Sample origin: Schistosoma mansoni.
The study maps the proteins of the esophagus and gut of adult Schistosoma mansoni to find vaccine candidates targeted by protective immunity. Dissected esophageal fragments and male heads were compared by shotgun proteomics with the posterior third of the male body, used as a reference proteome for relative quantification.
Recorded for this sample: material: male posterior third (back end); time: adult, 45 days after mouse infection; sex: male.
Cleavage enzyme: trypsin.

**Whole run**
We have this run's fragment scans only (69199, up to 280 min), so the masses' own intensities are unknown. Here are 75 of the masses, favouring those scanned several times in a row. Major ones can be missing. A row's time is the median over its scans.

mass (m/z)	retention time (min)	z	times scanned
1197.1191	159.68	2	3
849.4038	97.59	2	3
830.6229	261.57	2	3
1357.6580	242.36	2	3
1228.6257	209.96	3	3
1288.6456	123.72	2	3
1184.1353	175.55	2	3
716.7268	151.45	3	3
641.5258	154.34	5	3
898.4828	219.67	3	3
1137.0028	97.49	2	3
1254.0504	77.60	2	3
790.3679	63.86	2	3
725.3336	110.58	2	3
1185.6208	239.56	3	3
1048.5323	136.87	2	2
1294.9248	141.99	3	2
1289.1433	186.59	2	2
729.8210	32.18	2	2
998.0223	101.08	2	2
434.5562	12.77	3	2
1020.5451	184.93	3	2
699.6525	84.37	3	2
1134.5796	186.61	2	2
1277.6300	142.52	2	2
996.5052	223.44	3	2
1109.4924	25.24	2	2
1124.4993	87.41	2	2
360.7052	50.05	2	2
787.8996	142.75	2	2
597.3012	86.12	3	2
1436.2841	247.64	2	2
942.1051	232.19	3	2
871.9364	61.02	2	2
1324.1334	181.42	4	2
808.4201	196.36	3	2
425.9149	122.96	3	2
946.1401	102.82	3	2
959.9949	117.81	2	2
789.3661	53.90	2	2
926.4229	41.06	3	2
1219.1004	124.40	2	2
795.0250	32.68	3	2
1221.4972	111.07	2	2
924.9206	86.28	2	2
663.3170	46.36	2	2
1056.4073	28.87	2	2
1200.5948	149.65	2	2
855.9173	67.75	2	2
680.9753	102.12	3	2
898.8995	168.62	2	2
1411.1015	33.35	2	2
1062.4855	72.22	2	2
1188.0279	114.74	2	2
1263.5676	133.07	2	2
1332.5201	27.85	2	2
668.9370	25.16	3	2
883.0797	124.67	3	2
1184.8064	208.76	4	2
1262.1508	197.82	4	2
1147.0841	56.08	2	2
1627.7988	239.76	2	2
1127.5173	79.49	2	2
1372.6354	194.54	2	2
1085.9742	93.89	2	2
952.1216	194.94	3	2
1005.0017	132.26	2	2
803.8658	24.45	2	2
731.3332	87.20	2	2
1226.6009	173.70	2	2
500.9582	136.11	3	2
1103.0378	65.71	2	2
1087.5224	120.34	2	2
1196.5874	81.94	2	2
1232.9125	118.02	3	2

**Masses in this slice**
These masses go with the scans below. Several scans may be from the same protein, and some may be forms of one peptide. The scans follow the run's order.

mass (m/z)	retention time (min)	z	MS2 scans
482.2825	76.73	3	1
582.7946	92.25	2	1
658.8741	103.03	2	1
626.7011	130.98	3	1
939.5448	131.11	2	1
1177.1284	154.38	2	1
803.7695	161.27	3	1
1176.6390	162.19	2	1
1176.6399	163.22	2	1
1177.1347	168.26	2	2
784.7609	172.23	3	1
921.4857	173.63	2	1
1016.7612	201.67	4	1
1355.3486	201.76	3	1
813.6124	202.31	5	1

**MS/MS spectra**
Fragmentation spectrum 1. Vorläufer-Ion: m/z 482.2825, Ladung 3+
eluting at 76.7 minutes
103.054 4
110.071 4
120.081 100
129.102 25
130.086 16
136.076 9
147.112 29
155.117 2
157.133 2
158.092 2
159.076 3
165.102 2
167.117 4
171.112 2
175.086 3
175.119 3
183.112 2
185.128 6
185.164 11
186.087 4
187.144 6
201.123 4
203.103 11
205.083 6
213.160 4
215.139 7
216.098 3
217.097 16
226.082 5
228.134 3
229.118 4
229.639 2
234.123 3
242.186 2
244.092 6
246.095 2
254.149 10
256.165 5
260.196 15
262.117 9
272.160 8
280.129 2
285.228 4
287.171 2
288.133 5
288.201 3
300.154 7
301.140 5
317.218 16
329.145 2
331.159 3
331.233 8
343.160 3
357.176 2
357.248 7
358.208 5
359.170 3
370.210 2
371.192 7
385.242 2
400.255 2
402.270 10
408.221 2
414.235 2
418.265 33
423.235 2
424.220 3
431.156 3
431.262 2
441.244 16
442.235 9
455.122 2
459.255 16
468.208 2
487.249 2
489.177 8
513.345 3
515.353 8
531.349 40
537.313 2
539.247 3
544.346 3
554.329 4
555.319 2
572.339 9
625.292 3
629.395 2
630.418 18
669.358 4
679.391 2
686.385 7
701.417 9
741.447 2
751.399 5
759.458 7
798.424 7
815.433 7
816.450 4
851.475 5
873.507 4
Ions assigned:
ion	m/z
y(1)-H2O	129.10
y(1)-NH3	130.09
y(1)	147.11
y(4)-NH3++	201.12
y(2)-H2O	242.19
int. ITG-H2O	254.15
y(2)	260.20
int. ITG	272.16
b(3)	287.17
y(3)	317.22
int. SAAT	331.16
int. NEV	343.16
int. LNE	357.18
b(4)	358.21
int. ITGI	385.24
y(4)-H2O	400.26
y(4)	418.27
a(5)	431.26
b(5)-H2O	441.24
b(5)	459.26
y(5)	531.35
a(6)	544.35
b(6)-H2O	554.33
b(6)	572.34
y(6)	630.42
b(7)-NH3	669.36
b(7)	686.39
y(7)-H2O	741.45
y(7)	759.46
y(8)	873.51
Match: KSAATLNEVITGIK (0.99)
From: L-lactate dehydrogenase (G4VQZ5)
Another precursor seems to contribute: FNADIAALK/2 at m/z 481.77, with b(2) 262.12, y(3) 331.23, y(4) 402.27, y(5) 515.35, y(7) 701.42

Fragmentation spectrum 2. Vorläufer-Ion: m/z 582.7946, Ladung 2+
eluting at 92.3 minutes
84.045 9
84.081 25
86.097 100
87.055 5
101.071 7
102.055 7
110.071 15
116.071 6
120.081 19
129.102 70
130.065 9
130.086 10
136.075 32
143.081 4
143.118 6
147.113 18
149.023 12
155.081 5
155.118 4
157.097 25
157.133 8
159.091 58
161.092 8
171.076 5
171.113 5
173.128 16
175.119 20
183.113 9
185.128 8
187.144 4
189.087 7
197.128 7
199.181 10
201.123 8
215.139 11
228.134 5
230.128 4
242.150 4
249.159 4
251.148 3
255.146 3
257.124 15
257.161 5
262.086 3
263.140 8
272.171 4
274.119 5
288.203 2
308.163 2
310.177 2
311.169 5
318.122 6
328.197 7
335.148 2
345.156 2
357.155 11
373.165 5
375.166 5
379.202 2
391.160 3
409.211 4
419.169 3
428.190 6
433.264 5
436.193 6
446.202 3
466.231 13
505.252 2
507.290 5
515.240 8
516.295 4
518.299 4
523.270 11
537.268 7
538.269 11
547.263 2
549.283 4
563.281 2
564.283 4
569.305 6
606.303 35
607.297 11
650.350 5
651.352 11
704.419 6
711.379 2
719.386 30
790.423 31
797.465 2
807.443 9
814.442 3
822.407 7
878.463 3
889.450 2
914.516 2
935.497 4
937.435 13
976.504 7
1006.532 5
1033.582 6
Ions assigned:
ion	m/z
imm. L/I	86.10
imm. W	159.09
a(2)	161.09
b(2)-H2O	171.08
y(1)	175.12
b(2)	189.09
int. AIG	242.15
y(2)-NH3	318.12
y(2)	335.15
int. SWA	345.16
b(3)-H2O	357.16
b(3)	375.17
y(3)-NH3	419.17
b(4)-H2O	428.19
y(3)	436.19
b(4)	446.20
y(9)-H2O++	523.27
y(4)	549.28
y(5)	606.30
b(7)-H2O	711.38
y(6)	719.39
y(7)	790.42
y(8)	976.50
Match: TSWAIGLTC(+57.02)R (0.99)
From: L-lactate dehydrogenase (G4VQZ5)

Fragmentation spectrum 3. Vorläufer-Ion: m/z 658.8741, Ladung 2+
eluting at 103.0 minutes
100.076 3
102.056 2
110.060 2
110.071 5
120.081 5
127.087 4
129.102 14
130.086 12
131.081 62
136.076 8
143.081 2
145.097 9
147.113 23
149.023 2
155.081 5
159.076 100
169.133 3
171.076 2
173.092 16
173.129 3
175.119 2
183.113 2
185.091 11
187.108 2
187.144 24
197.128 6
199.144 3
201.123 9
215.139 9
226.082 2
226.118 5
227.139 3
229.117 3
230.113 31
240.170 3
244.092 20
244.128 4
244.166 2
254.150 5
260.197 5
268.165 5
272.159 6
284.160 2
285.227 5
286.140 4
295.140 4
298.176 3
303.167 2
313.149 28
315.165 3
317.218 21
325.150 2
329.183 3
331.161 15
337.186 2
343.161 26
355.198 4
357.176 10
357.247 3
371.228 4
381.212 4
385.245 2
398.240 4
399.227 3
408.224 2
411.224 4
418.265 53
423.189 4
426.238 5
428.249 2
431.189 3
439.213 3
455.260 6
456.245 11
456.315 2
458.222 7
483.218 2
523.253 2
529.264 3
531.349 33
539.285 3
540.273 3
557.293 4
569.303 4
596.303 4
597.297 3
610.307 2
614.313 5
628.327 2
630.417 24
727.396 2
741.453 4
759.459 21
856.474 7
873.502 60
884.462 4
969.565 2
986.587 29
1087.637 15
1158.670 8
Against scan 1, this peptide measures about 128.09 Da lighter. The peaks in common include that scan's y(1), y(2), y(3), y(4), y(5), y(6), y(7) and y(8). Shifted by that mass: scan 1's b(3) to 159.08 (b(2) here), b(4) to 230.11 (b(3) here), b(5) to 331.16 (b(4) here).
Ions assigned:
ion	m/z
imm. E	102.06
y(1)-H2O	129.10
y(1)-NH3	130.09
a(2)	131.08
int. AA	143.08
int. AT-CO	145.10
y(1)	147.11
int. AT-H2O	155.08
b(2)	159.08
int. AT	173.09
int. TL-CO	187.14
int. TL-H2O	197.13
int. EV-CO	201.12
int. TL	215.14
int. NE-H2O	226.08
int. AAT-H2O	226.12
int. EV	229.12
b(3)	230.11
int. NE	244.09
int. AAT	244.13
int. ITG-H2O	254.15
y(2)	260.20
int. ITG	272.16
a(4)	303.17
b(4)-H2O	313.15
y(3)	317.22
int. NEV-H2O	325.15
int. TLN	329.18
b(4)	331.16
int. NEV	343.16
int. LNE	357.18
y(7)-H2O++	371.23
int. ITGI	385.25
y(4)	418.27
b(5)-H2O	426.24
y(8)-H2O++	428.25
int. LNEV	456.25
int. TLNE	458.22
y(5)	531.35
b(6)-H2O	540.27
y(6)	630.42
y(7)-H2O	741.45
y(7)	759.46
y(8)-NH3	856.47
y(8)	873.50
y(9)-NH3	969.57
y(9)	986.59
y(10)	1087.64
y(11)	1158.67
Match: SAATLNEVITGIK (0.99)
From: L-lactate dehydrogenase (G4VQZ5)

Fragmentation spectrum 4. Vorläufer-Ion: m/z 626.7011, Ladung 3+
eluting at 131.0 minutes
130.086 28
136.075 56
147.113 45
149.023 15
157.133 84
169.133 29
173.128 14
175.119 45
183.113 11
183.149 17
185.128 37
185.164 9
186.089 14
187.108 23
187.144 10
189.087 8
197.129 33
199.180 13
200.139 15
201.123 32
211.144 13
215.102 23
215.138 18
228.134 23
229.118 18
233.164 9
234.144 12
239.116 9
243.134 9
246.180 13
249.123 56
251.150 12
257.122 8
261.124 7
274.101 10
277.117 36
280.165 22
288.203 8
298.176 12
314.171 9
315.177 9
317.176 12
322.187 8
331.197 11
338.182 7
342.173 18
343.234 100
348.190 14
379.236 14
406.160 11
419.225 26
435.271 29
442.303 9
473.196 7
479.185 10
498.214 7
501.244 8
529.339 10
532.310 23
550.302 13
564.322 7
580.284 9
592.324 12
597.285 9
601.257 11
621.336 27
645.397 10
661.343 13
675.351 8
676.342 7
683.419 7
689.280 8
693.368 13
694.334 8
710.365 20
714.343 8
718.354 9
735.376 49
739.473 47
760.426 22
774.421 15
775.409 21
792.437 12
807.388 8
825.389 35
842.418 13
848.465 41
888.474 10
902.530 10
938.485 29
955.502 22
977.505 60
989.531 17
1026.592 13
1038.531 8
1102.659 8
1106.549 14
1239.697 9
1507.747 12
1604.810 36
Ions assigned:
ion	m/z
y(1)-NH3	130.09
imm. Y	136.08
y(1)	147.11
a(2)	157.13
b(2)	185.13
y(2)	246.18
int. PLS-H2O	280.17
int. PLS	298.18
int. HTV	338.18
y(3)	343.23
y(4)	442.30
int. HTVY	501.24
y(5)	529.34
y(7)	739.47
y(8)	902.53
y(10)	1102.66
y(11)	1239.70
Match: ALLNNLHTVYPLSVPVK (0.99)
From: L-lactate dehydrogenase (G4VQZ5)

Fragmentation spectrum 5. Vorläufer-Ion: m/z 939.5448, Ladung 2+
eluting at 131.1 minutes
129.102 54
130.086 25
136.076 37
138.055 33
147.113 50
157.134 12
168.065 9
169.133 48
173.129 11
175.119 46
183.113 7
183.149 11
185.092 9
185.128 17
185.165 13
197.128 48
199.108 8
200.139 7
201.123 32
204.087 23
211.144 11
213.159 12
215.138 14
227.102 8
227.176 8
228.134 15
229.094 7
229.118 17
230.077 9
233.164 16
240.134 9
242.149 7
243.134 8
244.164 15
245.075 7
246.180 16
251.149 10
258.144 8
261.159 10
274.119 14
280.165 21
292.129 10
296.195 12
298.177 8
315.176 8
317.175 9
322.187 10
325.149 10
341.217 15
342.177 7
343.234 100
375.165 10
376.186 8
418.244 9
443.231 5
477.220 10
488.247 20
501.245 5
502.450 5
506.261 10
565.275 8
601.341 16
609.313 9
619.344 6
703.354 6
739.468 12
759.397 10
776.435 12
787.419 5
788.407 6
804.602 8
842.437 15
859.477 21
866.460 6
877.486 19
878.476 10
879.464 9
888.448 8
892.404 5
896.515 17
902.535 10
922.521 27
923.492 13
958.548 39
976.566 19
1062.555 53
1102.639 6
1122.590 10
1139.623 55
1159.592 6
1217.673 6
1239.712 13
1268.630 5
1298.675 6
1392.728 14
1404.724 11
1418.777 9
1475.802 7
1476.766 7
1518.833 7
Same neutral mass as scan 4, in a different charge state and at about the same time. Shared peaks include that scan's b(2), y(1), y(2), y(3), y(7), y(8), y(10) and y(11).
Ions assigned:
ion	m/z
y(1)-H2O	129.10
y(1)-NH3	130.09
imm. Y	136.08
y(1)	147.11
a(2)	157.13
b(2)	185.13
y(2)	246.18
int. PLS-H2O	280.17
int. VPV	296.20
int. PLS	298.18
int. LLN	341.22
int. LNN	342.18
y(3)	343.23
int. HTVY	501.25
y(7)	739.47
b(7)	776.44
b(8)-H2O	859.48
b(8)	877.49
y(8)	902.54
b(9)-H2O	958.55
b(9)	976.57
y(10)	1102.64
b(10)-NH3	1122.59
b(10)	1139.62
y(11)	1239.71
b(13)-H2O	1418.78
b(14)-NH3	1518.83
Match: ALLNNLHTVYPLSVPVK (0.99)
From: L-lactate dehydrogenase (G4VQZ5)

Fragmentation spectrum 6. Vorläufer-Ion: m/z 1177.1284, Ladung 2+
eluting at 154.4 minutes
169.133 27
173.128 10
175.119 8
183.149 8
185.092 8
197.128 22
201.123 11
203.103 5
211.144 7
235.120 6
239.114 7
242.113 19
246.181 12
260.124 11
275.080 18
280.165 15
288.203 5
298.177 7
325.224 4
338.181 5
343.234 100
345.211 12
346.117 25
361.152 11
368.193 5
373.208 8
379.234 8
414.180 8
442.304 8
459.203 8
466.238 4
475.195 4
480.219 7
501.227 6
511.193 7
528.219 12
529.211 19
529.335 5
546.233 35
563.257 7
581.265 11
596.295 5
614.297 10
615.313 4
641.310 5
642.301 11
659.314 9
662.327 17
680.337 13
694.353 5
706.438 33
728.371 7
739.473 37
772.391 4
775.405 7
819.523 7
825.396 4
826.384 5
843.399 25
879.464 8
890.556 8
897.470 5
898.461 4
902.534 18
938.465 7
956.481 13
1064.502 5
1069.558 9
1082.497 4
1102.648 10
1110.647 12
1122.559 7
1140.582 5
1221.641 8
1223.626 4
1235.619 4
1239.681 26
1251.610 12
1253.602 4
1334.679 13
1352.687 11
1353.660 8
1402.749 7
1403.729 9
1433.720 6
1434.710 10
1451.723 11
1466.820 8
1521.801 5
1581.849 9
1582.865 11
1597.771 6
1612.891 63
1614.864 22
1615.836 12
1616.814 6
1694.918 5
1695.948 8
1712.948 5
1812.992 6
Against scan 4, the neutral mass is about 475.16 Da heavier. Recurring here: that scan's y(2), y(3), y(4), y(5), y(7), y(8) and y(10).
Ions assigned:
ion	m/z
a(2)	173.13
b(2)	201.12
y(2)	246.18
int. PLS-H2O	280.17
int. PLS	298.18
y(3)-H2O	325.22
int. HTV	338.18
y(3)	343.23
int. C(+57.02)NA	346.12
b(3)	361.15
y(4)	442.30
int. LC(+57.02)NA	459.20
int. NLHT	466.24
b(4)	475.20
int. N(+0.98)NLH	480.22
b(5)-H2O	528.22
b(5)-NH3	529.21
y(5)	529.34
b(5)	546.23
b(6)-H2O	641.31
b(6)-NH3	642.30
b(6)	659.31
y(7)	739.47
b(7)	772.39
y(8)	902.53
b(17)++	956.48
y(10)	1102.65
b(11)	1251.61
b(13)-H2O	1433.72
b(13)-NH3	1434.71
b(13)	1451.72
y(13)	1466.82
y(14)	1581.85
y(14) isotope	1582.87
b(14)-NH3	1597.77
y(15)	1694.92
Match: SLC(+57.02)NALLN(+0.98)NLHTVYPLSVPVK (0.75); else SLC(+57.02)NALLNN(+0.98)LHTVYPLSVPVK (0.20)
Too few site-determining ions to place the modification firmly.
From: L-lactate dehydrogenase (G4VQZ5)

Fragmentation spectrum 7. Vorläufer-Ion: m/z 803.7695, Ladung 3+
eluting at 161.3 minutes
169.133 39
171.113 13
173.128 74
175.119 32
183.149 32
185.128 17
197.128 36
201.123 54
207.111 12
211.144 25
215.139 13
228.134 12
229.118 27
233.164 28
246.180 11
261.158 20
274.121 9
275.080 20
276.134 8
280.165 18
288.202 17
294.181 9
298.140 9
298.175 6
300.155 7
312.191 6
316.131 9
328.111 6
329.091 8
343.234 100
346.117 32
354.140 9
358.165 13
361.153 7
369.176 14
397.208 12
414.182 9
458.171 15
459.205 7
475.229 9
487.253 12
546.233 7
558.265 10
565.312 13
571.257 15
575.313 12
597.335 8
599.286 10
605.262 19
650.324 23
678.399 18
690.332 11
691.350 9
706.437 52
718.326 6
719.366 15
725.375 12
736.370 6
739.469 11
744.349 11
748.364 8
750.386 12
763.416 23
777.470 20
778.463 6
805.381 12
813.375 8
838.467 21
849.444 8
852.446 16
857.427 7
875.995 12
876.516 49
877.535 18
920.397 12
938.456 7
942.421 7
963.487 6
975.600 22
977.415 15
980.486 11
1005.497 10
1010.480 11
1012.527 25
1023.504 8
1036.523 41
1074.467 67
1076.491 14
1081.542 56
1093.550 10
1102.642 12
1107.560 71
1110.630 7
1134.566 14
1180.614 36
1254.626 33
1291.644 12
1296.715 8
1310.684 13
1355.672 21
Ions assigned:
ion	m/z
a(2)	173.13
b(2)	201.12
y(2)	246.18
y(3)	343.23
b(3)	361.15
b(4)-NH3	458.17
b(5)	546.23
y(7)	739.47
y(15)++	876.00
y(10)	1102.64
Match: SLC(+57.02)NALLNNLH(+57.02)TVYPLSVPVK (0.40); else none of these (0.60)
From: L-lactate dehydrogenase (G4VQZ5), if the peptide is right

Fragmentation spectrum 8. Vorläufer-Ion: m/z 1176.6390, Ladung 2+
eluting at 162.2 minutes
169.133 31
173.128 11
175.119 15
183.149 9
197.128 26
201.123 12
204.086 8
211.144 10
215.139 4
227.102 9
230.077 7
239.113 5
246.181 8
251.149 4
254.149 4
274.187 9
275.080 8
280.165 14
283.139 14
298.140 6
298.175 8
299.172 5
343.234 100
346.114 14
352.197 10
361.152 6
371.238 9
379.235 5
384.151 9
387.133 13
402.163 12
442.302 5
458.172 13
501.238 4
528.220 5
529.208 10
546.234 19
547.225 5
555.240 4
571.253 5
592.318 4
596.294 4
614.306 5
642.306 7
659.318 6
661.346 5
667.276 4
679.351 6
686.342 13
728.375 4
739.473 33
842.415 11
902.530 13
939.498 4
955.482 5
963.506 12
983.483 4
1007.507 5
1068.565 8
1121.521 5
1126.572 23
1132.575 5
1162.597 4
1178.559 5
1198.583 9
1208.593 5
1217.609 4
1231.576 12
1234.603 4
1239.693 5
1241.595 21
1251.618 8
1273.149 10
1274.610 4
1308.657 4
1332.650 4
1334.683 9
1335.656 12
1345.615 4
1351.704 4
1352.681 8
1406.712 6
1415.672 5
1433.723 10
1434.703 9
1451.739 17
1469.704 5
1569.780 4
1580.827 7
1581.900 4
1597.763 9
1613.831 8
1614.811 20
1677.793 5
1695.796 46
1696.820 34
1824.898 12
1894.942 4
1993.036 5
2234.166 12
Compared with scan 4, the neutral mass is about 474.18 Da heavier. The peaks in common include that scan's y(2), y(3), y(4), y(7) and y(8). Moved by the same mass: scan 4's b(2) to 659.32 (b(6) here).
Ions assigned:
ion	m/z
a(2)	173.13
b(2)	201.12
y(2)	246.18
int. PLS-H2O	280.17
int. PLS	298.18
int. NAL	299.17
y(3)	343.23
int. LHT	352.20
b(3)	361.15
y(4)	442.30
b(4)-NH3	458.17
b(5)-H2O	528.22
b(5)-NH3	529.21
b(5)	546.23
b(6)	659.32
y(7)	739.47
y(8)	902.53
b(13)-NH3	1433.72
b(14)	1613.83
b(18)-NH3	1993.04
Match: SLC(+57.02)NALLNNLHTVYPLSVPVK (0.99)
From: L-lactate dehydrogenase (G4VQZ5)
Another precursor seems to contribute: DNNDAEPEEVDYSFMNLPVR/2 at m/z 1177.52, with y(1) 175.12, b(2) 230.08, y(2) 274.19, y(3) 371.24, y(8) 963.51, y(9) 1126.57, y(10) 1241.60, y(12) 1469.70, y(14) 1695.80

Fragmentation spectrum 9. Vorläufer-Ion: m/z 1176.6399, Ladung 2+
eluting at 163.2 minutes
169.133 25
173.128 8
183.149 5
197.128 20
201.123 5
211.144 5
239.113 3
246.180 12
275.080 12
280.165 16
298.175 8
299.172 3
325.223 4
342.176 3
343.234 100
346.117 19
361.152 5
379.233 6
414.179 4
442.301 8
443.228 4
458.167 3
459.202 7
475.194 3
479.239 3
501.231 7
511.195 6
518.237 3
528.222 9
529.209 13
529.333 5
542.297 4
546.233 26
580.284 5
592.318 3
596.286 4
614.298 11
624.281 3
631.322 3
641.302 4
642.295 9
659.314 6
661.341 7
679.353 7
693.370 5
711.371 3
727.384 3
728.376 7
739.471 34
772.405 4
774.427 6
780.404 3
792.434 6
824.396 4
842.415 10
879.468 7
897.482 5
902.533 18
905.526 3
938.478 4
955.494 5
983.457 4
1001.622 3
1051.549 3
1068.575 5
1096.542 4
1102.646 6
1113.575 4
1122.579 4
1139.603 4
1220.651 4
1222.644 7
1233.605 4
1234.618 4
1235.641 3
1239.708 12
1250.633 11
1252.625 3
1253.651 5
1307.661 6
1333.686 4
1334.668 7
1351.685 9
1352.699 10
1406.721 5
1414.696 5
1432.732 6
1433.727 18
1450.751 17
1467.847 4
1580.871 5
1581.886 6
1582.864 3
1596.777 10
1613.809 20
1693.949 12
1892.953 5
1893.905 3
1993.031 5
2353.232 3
Same precursor as scan 8. Shared peaks include scan 8's b(5), b(6), b(14), y(2), y(3), y(4), y(7) and y(8).
Ions assigned:
ion	m/z
int. VP-CO	169.13
a(2)	173.13
int. PL-CO	183.15
int. VP	197.13
b(2)	201.12
int. PL	211.14
int. HT	239.11
y(2)	246.18
int. C(+57.02)N	275.08
int. PLS-H2O	280.17
int. PLS	298.18
int. NAL	299.17
y(3)-H2O	325.22
int. LNN	342.18
y(3)	343.23
int. C(+57.02)NA	346.12
b(3)	361.15
y(4)	442.30
b(4)-NH3	458.17
int. LC(+57.02)NA	459.20
b(4)	475.19
int. NNLH	479.24
a(5)	518.24
b(5)-H2O	528.22
b(5)-NH3	529.21
y(5)	529.33
b(5)	546.23
a(6)	631.32
b(6)-H2O	641.30
b(6)-NH3	642.30
b(6)	659.31
y(7)	739.47
b(7)	772.41
y(8)	902.53
b(9)-NH3	983.46
b(10)-NH3	1096.54
y(10)	1102.65
b(10)	1113.58
b(11)-NH3	1233.61
b(11)-NH3 isotope	1234.62
y(11)	1239.71
b(11)	1250.63
b(12)-H2O	1333.69
b(12)-NH3	1334.67
b(12)	1351.69
b(12) isotope	1352.70
b(13)-H2O	1432.73
b(13)-NH3	1433.73
b(13)	1450.75
y(14)	1580.87
y(14) isotope	1581.89
b(14)-NH3	1596.78
b(14)	1613.81
y(15)	1693.95
b(17)-H2O	1892.95
b(18)-NH3	1993.03
Match: SLC(+57.02)NALLNNLHTVYPLSVPVK (0.99)
From: L-lactate dehydrogenase (G4VQZ5)

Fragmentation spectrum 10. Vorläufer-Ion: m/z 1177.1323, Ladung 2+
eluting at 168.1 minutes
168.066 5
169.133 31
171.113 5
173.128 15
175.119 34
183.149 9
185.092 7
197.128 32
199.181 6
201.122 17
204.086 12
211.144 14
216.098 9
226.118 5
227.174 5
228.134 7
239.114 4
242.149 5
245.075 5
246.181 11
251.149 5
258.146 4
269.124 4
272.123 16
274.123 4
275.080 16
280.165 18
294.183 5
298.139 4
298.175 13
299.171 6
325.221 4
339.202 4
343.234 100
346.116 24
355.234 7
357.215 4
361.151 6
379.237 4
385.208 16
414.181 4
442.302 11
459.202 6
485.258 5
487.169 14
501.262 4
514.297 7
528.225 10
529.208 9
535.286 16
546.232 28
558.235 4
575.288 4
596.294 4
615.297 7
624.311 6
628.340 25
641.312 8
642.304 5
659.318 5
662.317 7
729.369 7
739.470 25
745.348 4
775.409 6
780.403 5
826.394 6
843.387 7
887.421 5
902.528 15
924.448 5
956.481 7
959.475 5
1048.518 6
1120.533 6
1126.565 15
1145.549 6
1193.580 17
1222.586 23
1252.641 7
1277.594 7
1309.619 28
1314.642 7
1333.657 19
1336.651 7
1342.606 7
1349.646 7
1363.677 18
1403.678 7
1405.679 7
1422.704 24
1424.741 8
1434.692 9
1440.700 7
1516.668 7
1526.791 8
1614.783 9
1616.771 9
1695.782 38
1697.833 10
Relative to scan 9, this peptide measures about 0.98 Da heavier. Recurring here: that scan's b(3), b(5), b(6), y(2), y(3), y(4), y(7) and y(8). Moved by the same mass: that scan's b(14) to 1614.78.
Ions assigned:
ion	m/z
a(2)	173.13
b(2)	201.12
y(2)	246.18
int. PLS-H2O	280.17
int. PLS	298.18
int. NAL	299.17
y(3)-H2O	325.22
y(3)	343.23
int. C(+57.02)NA	346.12
b(3)	361.15
y(4)	442.30
int. LC(+57.02)NA	459.20
b(5)-H2O	528.23
b(5)-NH3	529.21
b(5)	546.23
b(6)-H2O	641.31
b(6)	659.32
y(7)	739.47
b(8)	887.42
y(8)	902.53
b(17)++	956.48
b(13)-NH3	1434.69
b(14)	1614.78
Match: SLC(+57.02)NALLN(+0.98)NLHTVYPLSVPVK (0.85); else SLC(+57.02)NALLNN(+0.98)LHTVYPLSVPVK (0.15)
Too few site-determining ions to place the modification firmly.
From: L-lactate dehydrogenase (G4VQZ5)

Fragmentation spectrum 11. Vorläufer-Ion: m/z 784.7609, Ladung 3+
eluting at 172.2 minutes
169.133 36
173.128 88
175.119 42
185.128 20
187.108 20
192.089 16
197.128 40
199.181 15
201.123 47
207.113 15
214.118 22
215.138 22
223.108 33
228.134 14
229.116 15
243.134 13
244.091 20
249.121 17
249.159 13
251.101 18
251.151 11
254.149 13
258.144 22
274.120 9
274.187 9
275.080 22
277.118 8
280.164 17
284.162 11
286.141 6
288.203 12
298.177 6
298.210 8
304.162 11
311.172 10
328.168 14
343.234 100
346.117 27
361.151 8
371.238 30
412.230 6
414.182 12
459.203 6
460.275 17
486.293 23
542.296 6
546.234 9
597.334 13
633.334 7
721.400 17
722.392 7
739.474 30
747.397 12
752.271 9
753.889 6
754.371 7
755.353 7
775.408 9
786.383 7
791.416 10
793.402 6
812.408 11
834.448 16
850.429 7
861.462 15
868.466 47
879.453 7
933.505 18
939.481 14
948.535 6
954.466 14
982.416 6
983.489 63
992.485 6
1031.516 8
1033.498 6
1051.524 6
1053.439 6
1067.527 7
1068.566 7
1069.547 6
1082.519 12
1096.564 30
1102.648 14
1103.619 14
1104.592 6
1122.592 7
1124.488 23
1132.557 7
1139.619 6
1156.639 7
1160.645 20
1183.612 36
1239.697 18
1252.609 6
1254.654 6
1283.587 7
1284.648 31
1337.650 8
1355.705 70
The same neutral mass as scan 8, at another charge, but 10 min later. Recurring here: scan 8's b(2), b(3), b(5), y(3) and y(7).
Ions assigned:
ion	m/z
a(2)	173.13
b(2)	201.12
int. PLS-H2O	280.16
int. SVP	284.16
int. PLS	298.18
int. ALL	298.21
y(3)	343.23
int. C(+57.02)NA	346.12
b(3)	361.15
int. LC(+57.02)NA	459.20
b(5)	546.23
y(7)	739.47
y(10)	1102.65
y(11)	1239.70
Match: SLC(+57.02)NALLNNLHTVYPLSVPVK (0.90)
From: L-lactate dehydrogenase (G4VQZ5)

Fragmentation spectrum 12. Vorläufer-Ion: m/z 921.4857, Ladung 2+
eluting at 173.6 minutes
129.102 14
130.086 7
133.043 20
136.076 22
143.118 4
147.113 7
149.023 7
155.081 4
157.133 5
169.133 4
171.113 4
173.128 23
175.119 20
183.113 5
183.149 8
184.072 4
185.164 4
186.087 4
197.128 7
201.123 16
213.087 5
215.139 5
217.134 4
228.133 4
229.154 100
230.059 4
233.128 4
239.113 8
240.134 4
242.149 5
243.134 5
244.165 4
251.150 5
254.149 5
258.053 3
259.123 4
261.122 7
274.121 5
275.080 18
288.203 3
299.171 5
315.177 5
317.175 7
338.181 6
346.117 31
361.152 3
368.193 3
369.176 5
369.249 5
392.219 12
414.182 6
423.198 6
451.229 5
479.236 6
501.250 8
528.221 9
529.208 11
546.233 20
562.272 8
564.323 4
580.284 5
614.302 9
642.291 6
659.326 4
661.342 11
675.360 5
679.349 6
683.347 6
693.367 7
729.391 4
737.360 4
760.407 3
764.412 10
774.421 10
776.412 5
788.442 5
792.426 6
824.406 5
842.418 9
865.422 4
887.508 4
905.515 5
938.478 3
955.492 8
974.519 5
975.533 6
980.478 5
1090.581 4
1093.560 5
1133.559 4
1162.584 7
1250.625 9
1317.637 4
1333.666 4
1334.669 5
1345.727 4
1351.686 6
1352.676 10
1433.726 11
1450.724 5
Relative to scan 11, this peptide measures about 510.30 Da lighter. Recurring here: that scan's b(2), b(3) and b(5). Moved by the same mass: scan 11's y(11) to 729.39 (y(6) here).
Ions assigned:
ion	m/z
imm. C(cam)	133.04
imm. Y	136.08
a(2)	173.13
b(2)-H2O	183.11
b(2)	201.12
y(2)	229.15
int. NAL	299.17
int. HTV	338.18
int. C(+57.02)NA	346.12
b(3)	361.15
y(3)	392.22
int. NNLH	479.24
b(5)-H2O	528.22
b(5)-NH3	529.21
b(5)	546.23
b(6)-NH3	642.29
b(6)	659.33
y(6)	729.39
b(11)	1250.63
b(12)-H2O	1333.67
b(12)-NH3	1334.67
b(12)	1351.69
b(13)-NH3	1433.73
b(13)	1450.72
Match: SLC(+57.02)NALLNNLHTVYPL (0.99)
From: L-lactate dehydrogenase (G4VQZ5)

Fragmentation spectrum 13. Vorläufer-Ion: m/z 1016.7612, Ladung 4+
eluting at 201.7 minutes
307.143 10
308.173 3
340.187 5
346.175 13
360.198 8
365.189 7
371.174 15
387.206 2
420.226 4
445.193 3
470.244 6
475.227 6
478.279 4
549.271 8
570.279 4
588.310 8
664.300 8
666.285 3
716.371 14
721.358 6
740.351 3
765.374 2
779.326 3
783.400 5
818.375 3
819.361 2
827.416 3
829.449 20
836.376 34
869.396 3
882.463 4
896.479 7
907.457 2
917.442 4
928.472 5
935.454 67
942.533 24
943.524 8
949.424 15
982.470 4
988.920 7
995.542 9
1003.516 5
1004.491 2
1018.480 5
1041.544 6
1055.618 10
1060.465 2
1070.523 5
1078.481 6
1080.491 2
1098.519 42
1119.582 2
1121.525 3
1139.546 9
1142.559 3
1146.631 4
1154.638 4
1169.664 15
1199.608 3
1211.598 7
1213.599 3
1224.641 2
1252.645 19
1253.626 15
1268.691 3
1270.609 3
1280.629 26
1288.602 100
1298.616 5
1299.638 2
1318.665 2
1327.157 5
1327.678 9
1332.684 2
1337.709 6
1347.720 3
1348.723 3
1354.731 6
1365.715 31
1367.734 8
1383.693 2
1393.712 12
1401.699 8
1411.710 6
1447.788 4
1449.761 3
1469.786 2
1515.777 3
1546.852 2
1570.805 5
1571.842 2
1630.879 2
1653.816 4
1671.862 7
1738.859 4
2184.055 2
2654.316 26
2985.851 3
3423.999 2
Ions assigned:
ion	m/z
y(2)	307.14
b(3)	308.17
int. PLE	340.19
b(4)	365.19
int. LPC(+57.02)	371.17
y(3)	420.23
int. PC(+57.02)LV	470.24
y(8)++	475.23
b(5)	478.28
y(4)	549.27
y(5)	664.30
b(7)	721.36
y(6)	779.33
b(8)-H2O	818.38
b(8)-NH3	819.36
b(8)	836.38
a(9)	907.46
b(9)-H2O	917.44
b(9)	935.45
y(8)	949.42
y(9)-H2O	1060.47
a(10)	1070.52
y(9)	1078.48
b(10)-H2O	1080.49
b(10)	1098.52
b(11)	1211.60
y(11)-H2O	1270.61
b(12)-H2O	1280.63
y(11)	1288.60
b(12)	1298.62
y(24)-NH3++	1318.67
y(24)++	1327.16
y(25)++	1383.69
b(13)-H2O	1393.71
y(12)	1401.70
b(13)	1411.71
y(15)	1738.86
y(20)	2184.06
Match: GIHGINEDVYLSLPC(+57.02)LVTSSGISHLIPLELGDDELC(+57.02)K (0.99)
From: L-lactate dehydrogenase (G4VQZ5)

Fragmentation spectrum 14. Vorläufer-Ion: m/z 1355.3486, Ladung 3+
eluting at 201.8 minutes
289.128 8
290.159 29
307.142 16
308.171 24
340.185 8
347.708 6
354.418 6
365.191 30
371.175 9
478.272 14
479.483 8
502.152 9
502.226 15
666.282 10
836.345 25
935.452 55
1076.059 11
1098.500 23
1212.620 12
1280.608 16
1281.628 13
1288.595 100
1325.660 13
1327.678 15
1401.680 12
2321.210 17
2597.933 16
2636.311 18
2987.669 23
Same neutral mass as scan 13, at another charge and at about the same time. Shared peaks include scan 13's b(3), b(4), b(5), b(9), b(10), y(2), y(11) and y(12).
Ions assigned:
ion	m/z
y(2)-H2O	289.13
b(3)-H2O	290.16
y(2)	307.14
b(3)	308.17
int. PLE	340.19
b(4)	365.19
int. LPC(+57.02)	371.18
b(5)	478.27
y(7)	836.35
b(9)	935.45
b(10)	1098.50
b(12)-H2O	1280.61
b(12)-NH3	1281.63
y(11)	1288.60
y(12)	1401.68
y(24)-NH3	2636.31
Match: GIHGINEDVYLSLPC(+57.02)LVTSSGISHLIPLELGDDELC(+57.02)K (0.90)
From: L-lactate dehydrogenase (G4VQZ5)

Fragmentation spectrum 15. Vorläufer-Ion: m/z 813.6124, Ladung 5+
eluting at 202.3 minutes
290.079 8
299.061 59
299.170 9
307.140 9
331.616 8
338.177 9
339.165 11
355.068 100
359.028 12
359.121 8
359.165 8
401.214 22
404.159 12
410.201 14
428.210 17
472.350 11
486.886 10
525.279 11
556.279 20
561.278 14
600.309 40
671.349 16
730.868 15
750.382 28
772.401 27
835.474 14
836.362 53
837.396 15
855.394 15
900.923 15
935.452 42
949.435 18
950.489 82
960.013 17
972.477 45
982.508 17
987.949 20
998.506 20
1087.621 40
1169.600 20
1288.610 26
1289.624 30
Same neutral mass as scan 14, in a different charge state. Shared peaks include scan 14's b(9), y(2), y(7) and y(11).
Ions assigned:
ion	m/z
y(2)	307.14
y(7)	836.36
b(9)	935.45
y(8)	949.44
b(18)-H2O++	982.51
y(18)++	998.51
y(11)	1288.61
y(11) isotope	1289.62
Match: GIHGINEDVYLSLPC(+57.02)LVTSSGISHLIPLELGDDELC(+57.02)K (0.60); else none of these (0.40)
From: L-lactate dehydrogenase (G4VQZ5), if the peptide is right

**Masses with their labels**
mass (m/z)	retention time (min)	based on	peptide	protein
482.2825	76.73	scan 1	KSAATLNEVITGIK	L-lactate dehydrogenase (G4VQZ5)
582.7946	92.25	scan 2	TSWAIGLTC(+57.02)R	L-lactate dehydrogenase (G4VQZ5)
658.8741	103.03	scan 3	SAATLNEVITGIK	L-lactate dehydrogenase (G4VQZ5)
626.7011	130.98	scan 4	ALLNNLHTVYPLSVPVK	L-lactate dehydrogenase (G4VQZ5)
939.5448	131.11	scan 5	ALLNNLHTVYPLSVPVK	L-lactate dehydrogenase (G4VQZ5)
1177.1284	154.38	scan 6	SLC(+57.02)NALLN(+0.98)NLHTVYPLSVPVK (site uncertain)	L-lactate dehydrogenase (G4VQZ5)
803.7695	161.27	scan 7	SLC(+57.02)NALLNNLH(+57.02)TVYPLSVPVK (only a guess)	L-lactate dehydrogenase (G4VQZ5), if the peptide is right
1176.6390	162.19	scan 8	SLC(+57.02)NALLNNLHTVYPLSVPVK	L-lactate dehydrogenase (G4VQZ5)
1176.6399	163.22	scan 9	SLC(+57.02)NALLNNLHTVYPLSVPVK	L-lactate dehydrogenase (G4VQZ5)
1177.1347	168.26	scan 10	SLC(+57.02)NALLN(+0.98)NLHTVYPLSVPVK (site uncertain)	L-lactate dehydrogenase (G4VQZ5)
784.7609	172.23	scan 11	SLC(+57.02)NALLNNLHTVYPLSVPVK	L-lactate dehydrogenase (G4VQZ5)
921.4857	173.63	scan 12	SLC(+57.02)NALLNNLHTVYPL	L-lactate dehydrogenase (G4VQZ5)
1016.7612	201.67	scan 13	GIHGINEDVYLSLPC(+57.02)LVTSSGISHLIPLELGDDELC(+57.02)K	L-lactate dehydrogenase (G4VQZ5)
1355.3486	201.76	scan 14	GIHGINEDVYLSLPC(+57.02)LVTSSGISHLIPLELGDDELC(+57.02)K	L-lactate dehydrogenase (G4VQZ5)
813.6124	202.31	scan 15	GIHGINEDVYLSLPC(+57.02)LVTSSGISHLIPLELGDDELC(+57.02)K (uncertain)	L-lactate dehydrogenase (G4VQZ5), if the peptide is right

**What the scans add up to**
- Scans 1, 2, 3, 4, 5, 6, 8, 9, 10, 11, 12, 13 and 14: 7 peptides of L-lactate dehydrogenase (G4VQZ5). These scans cover residues 248-315 and 318-331 of its 332 residues. Scans 7 and 15 may belong here too.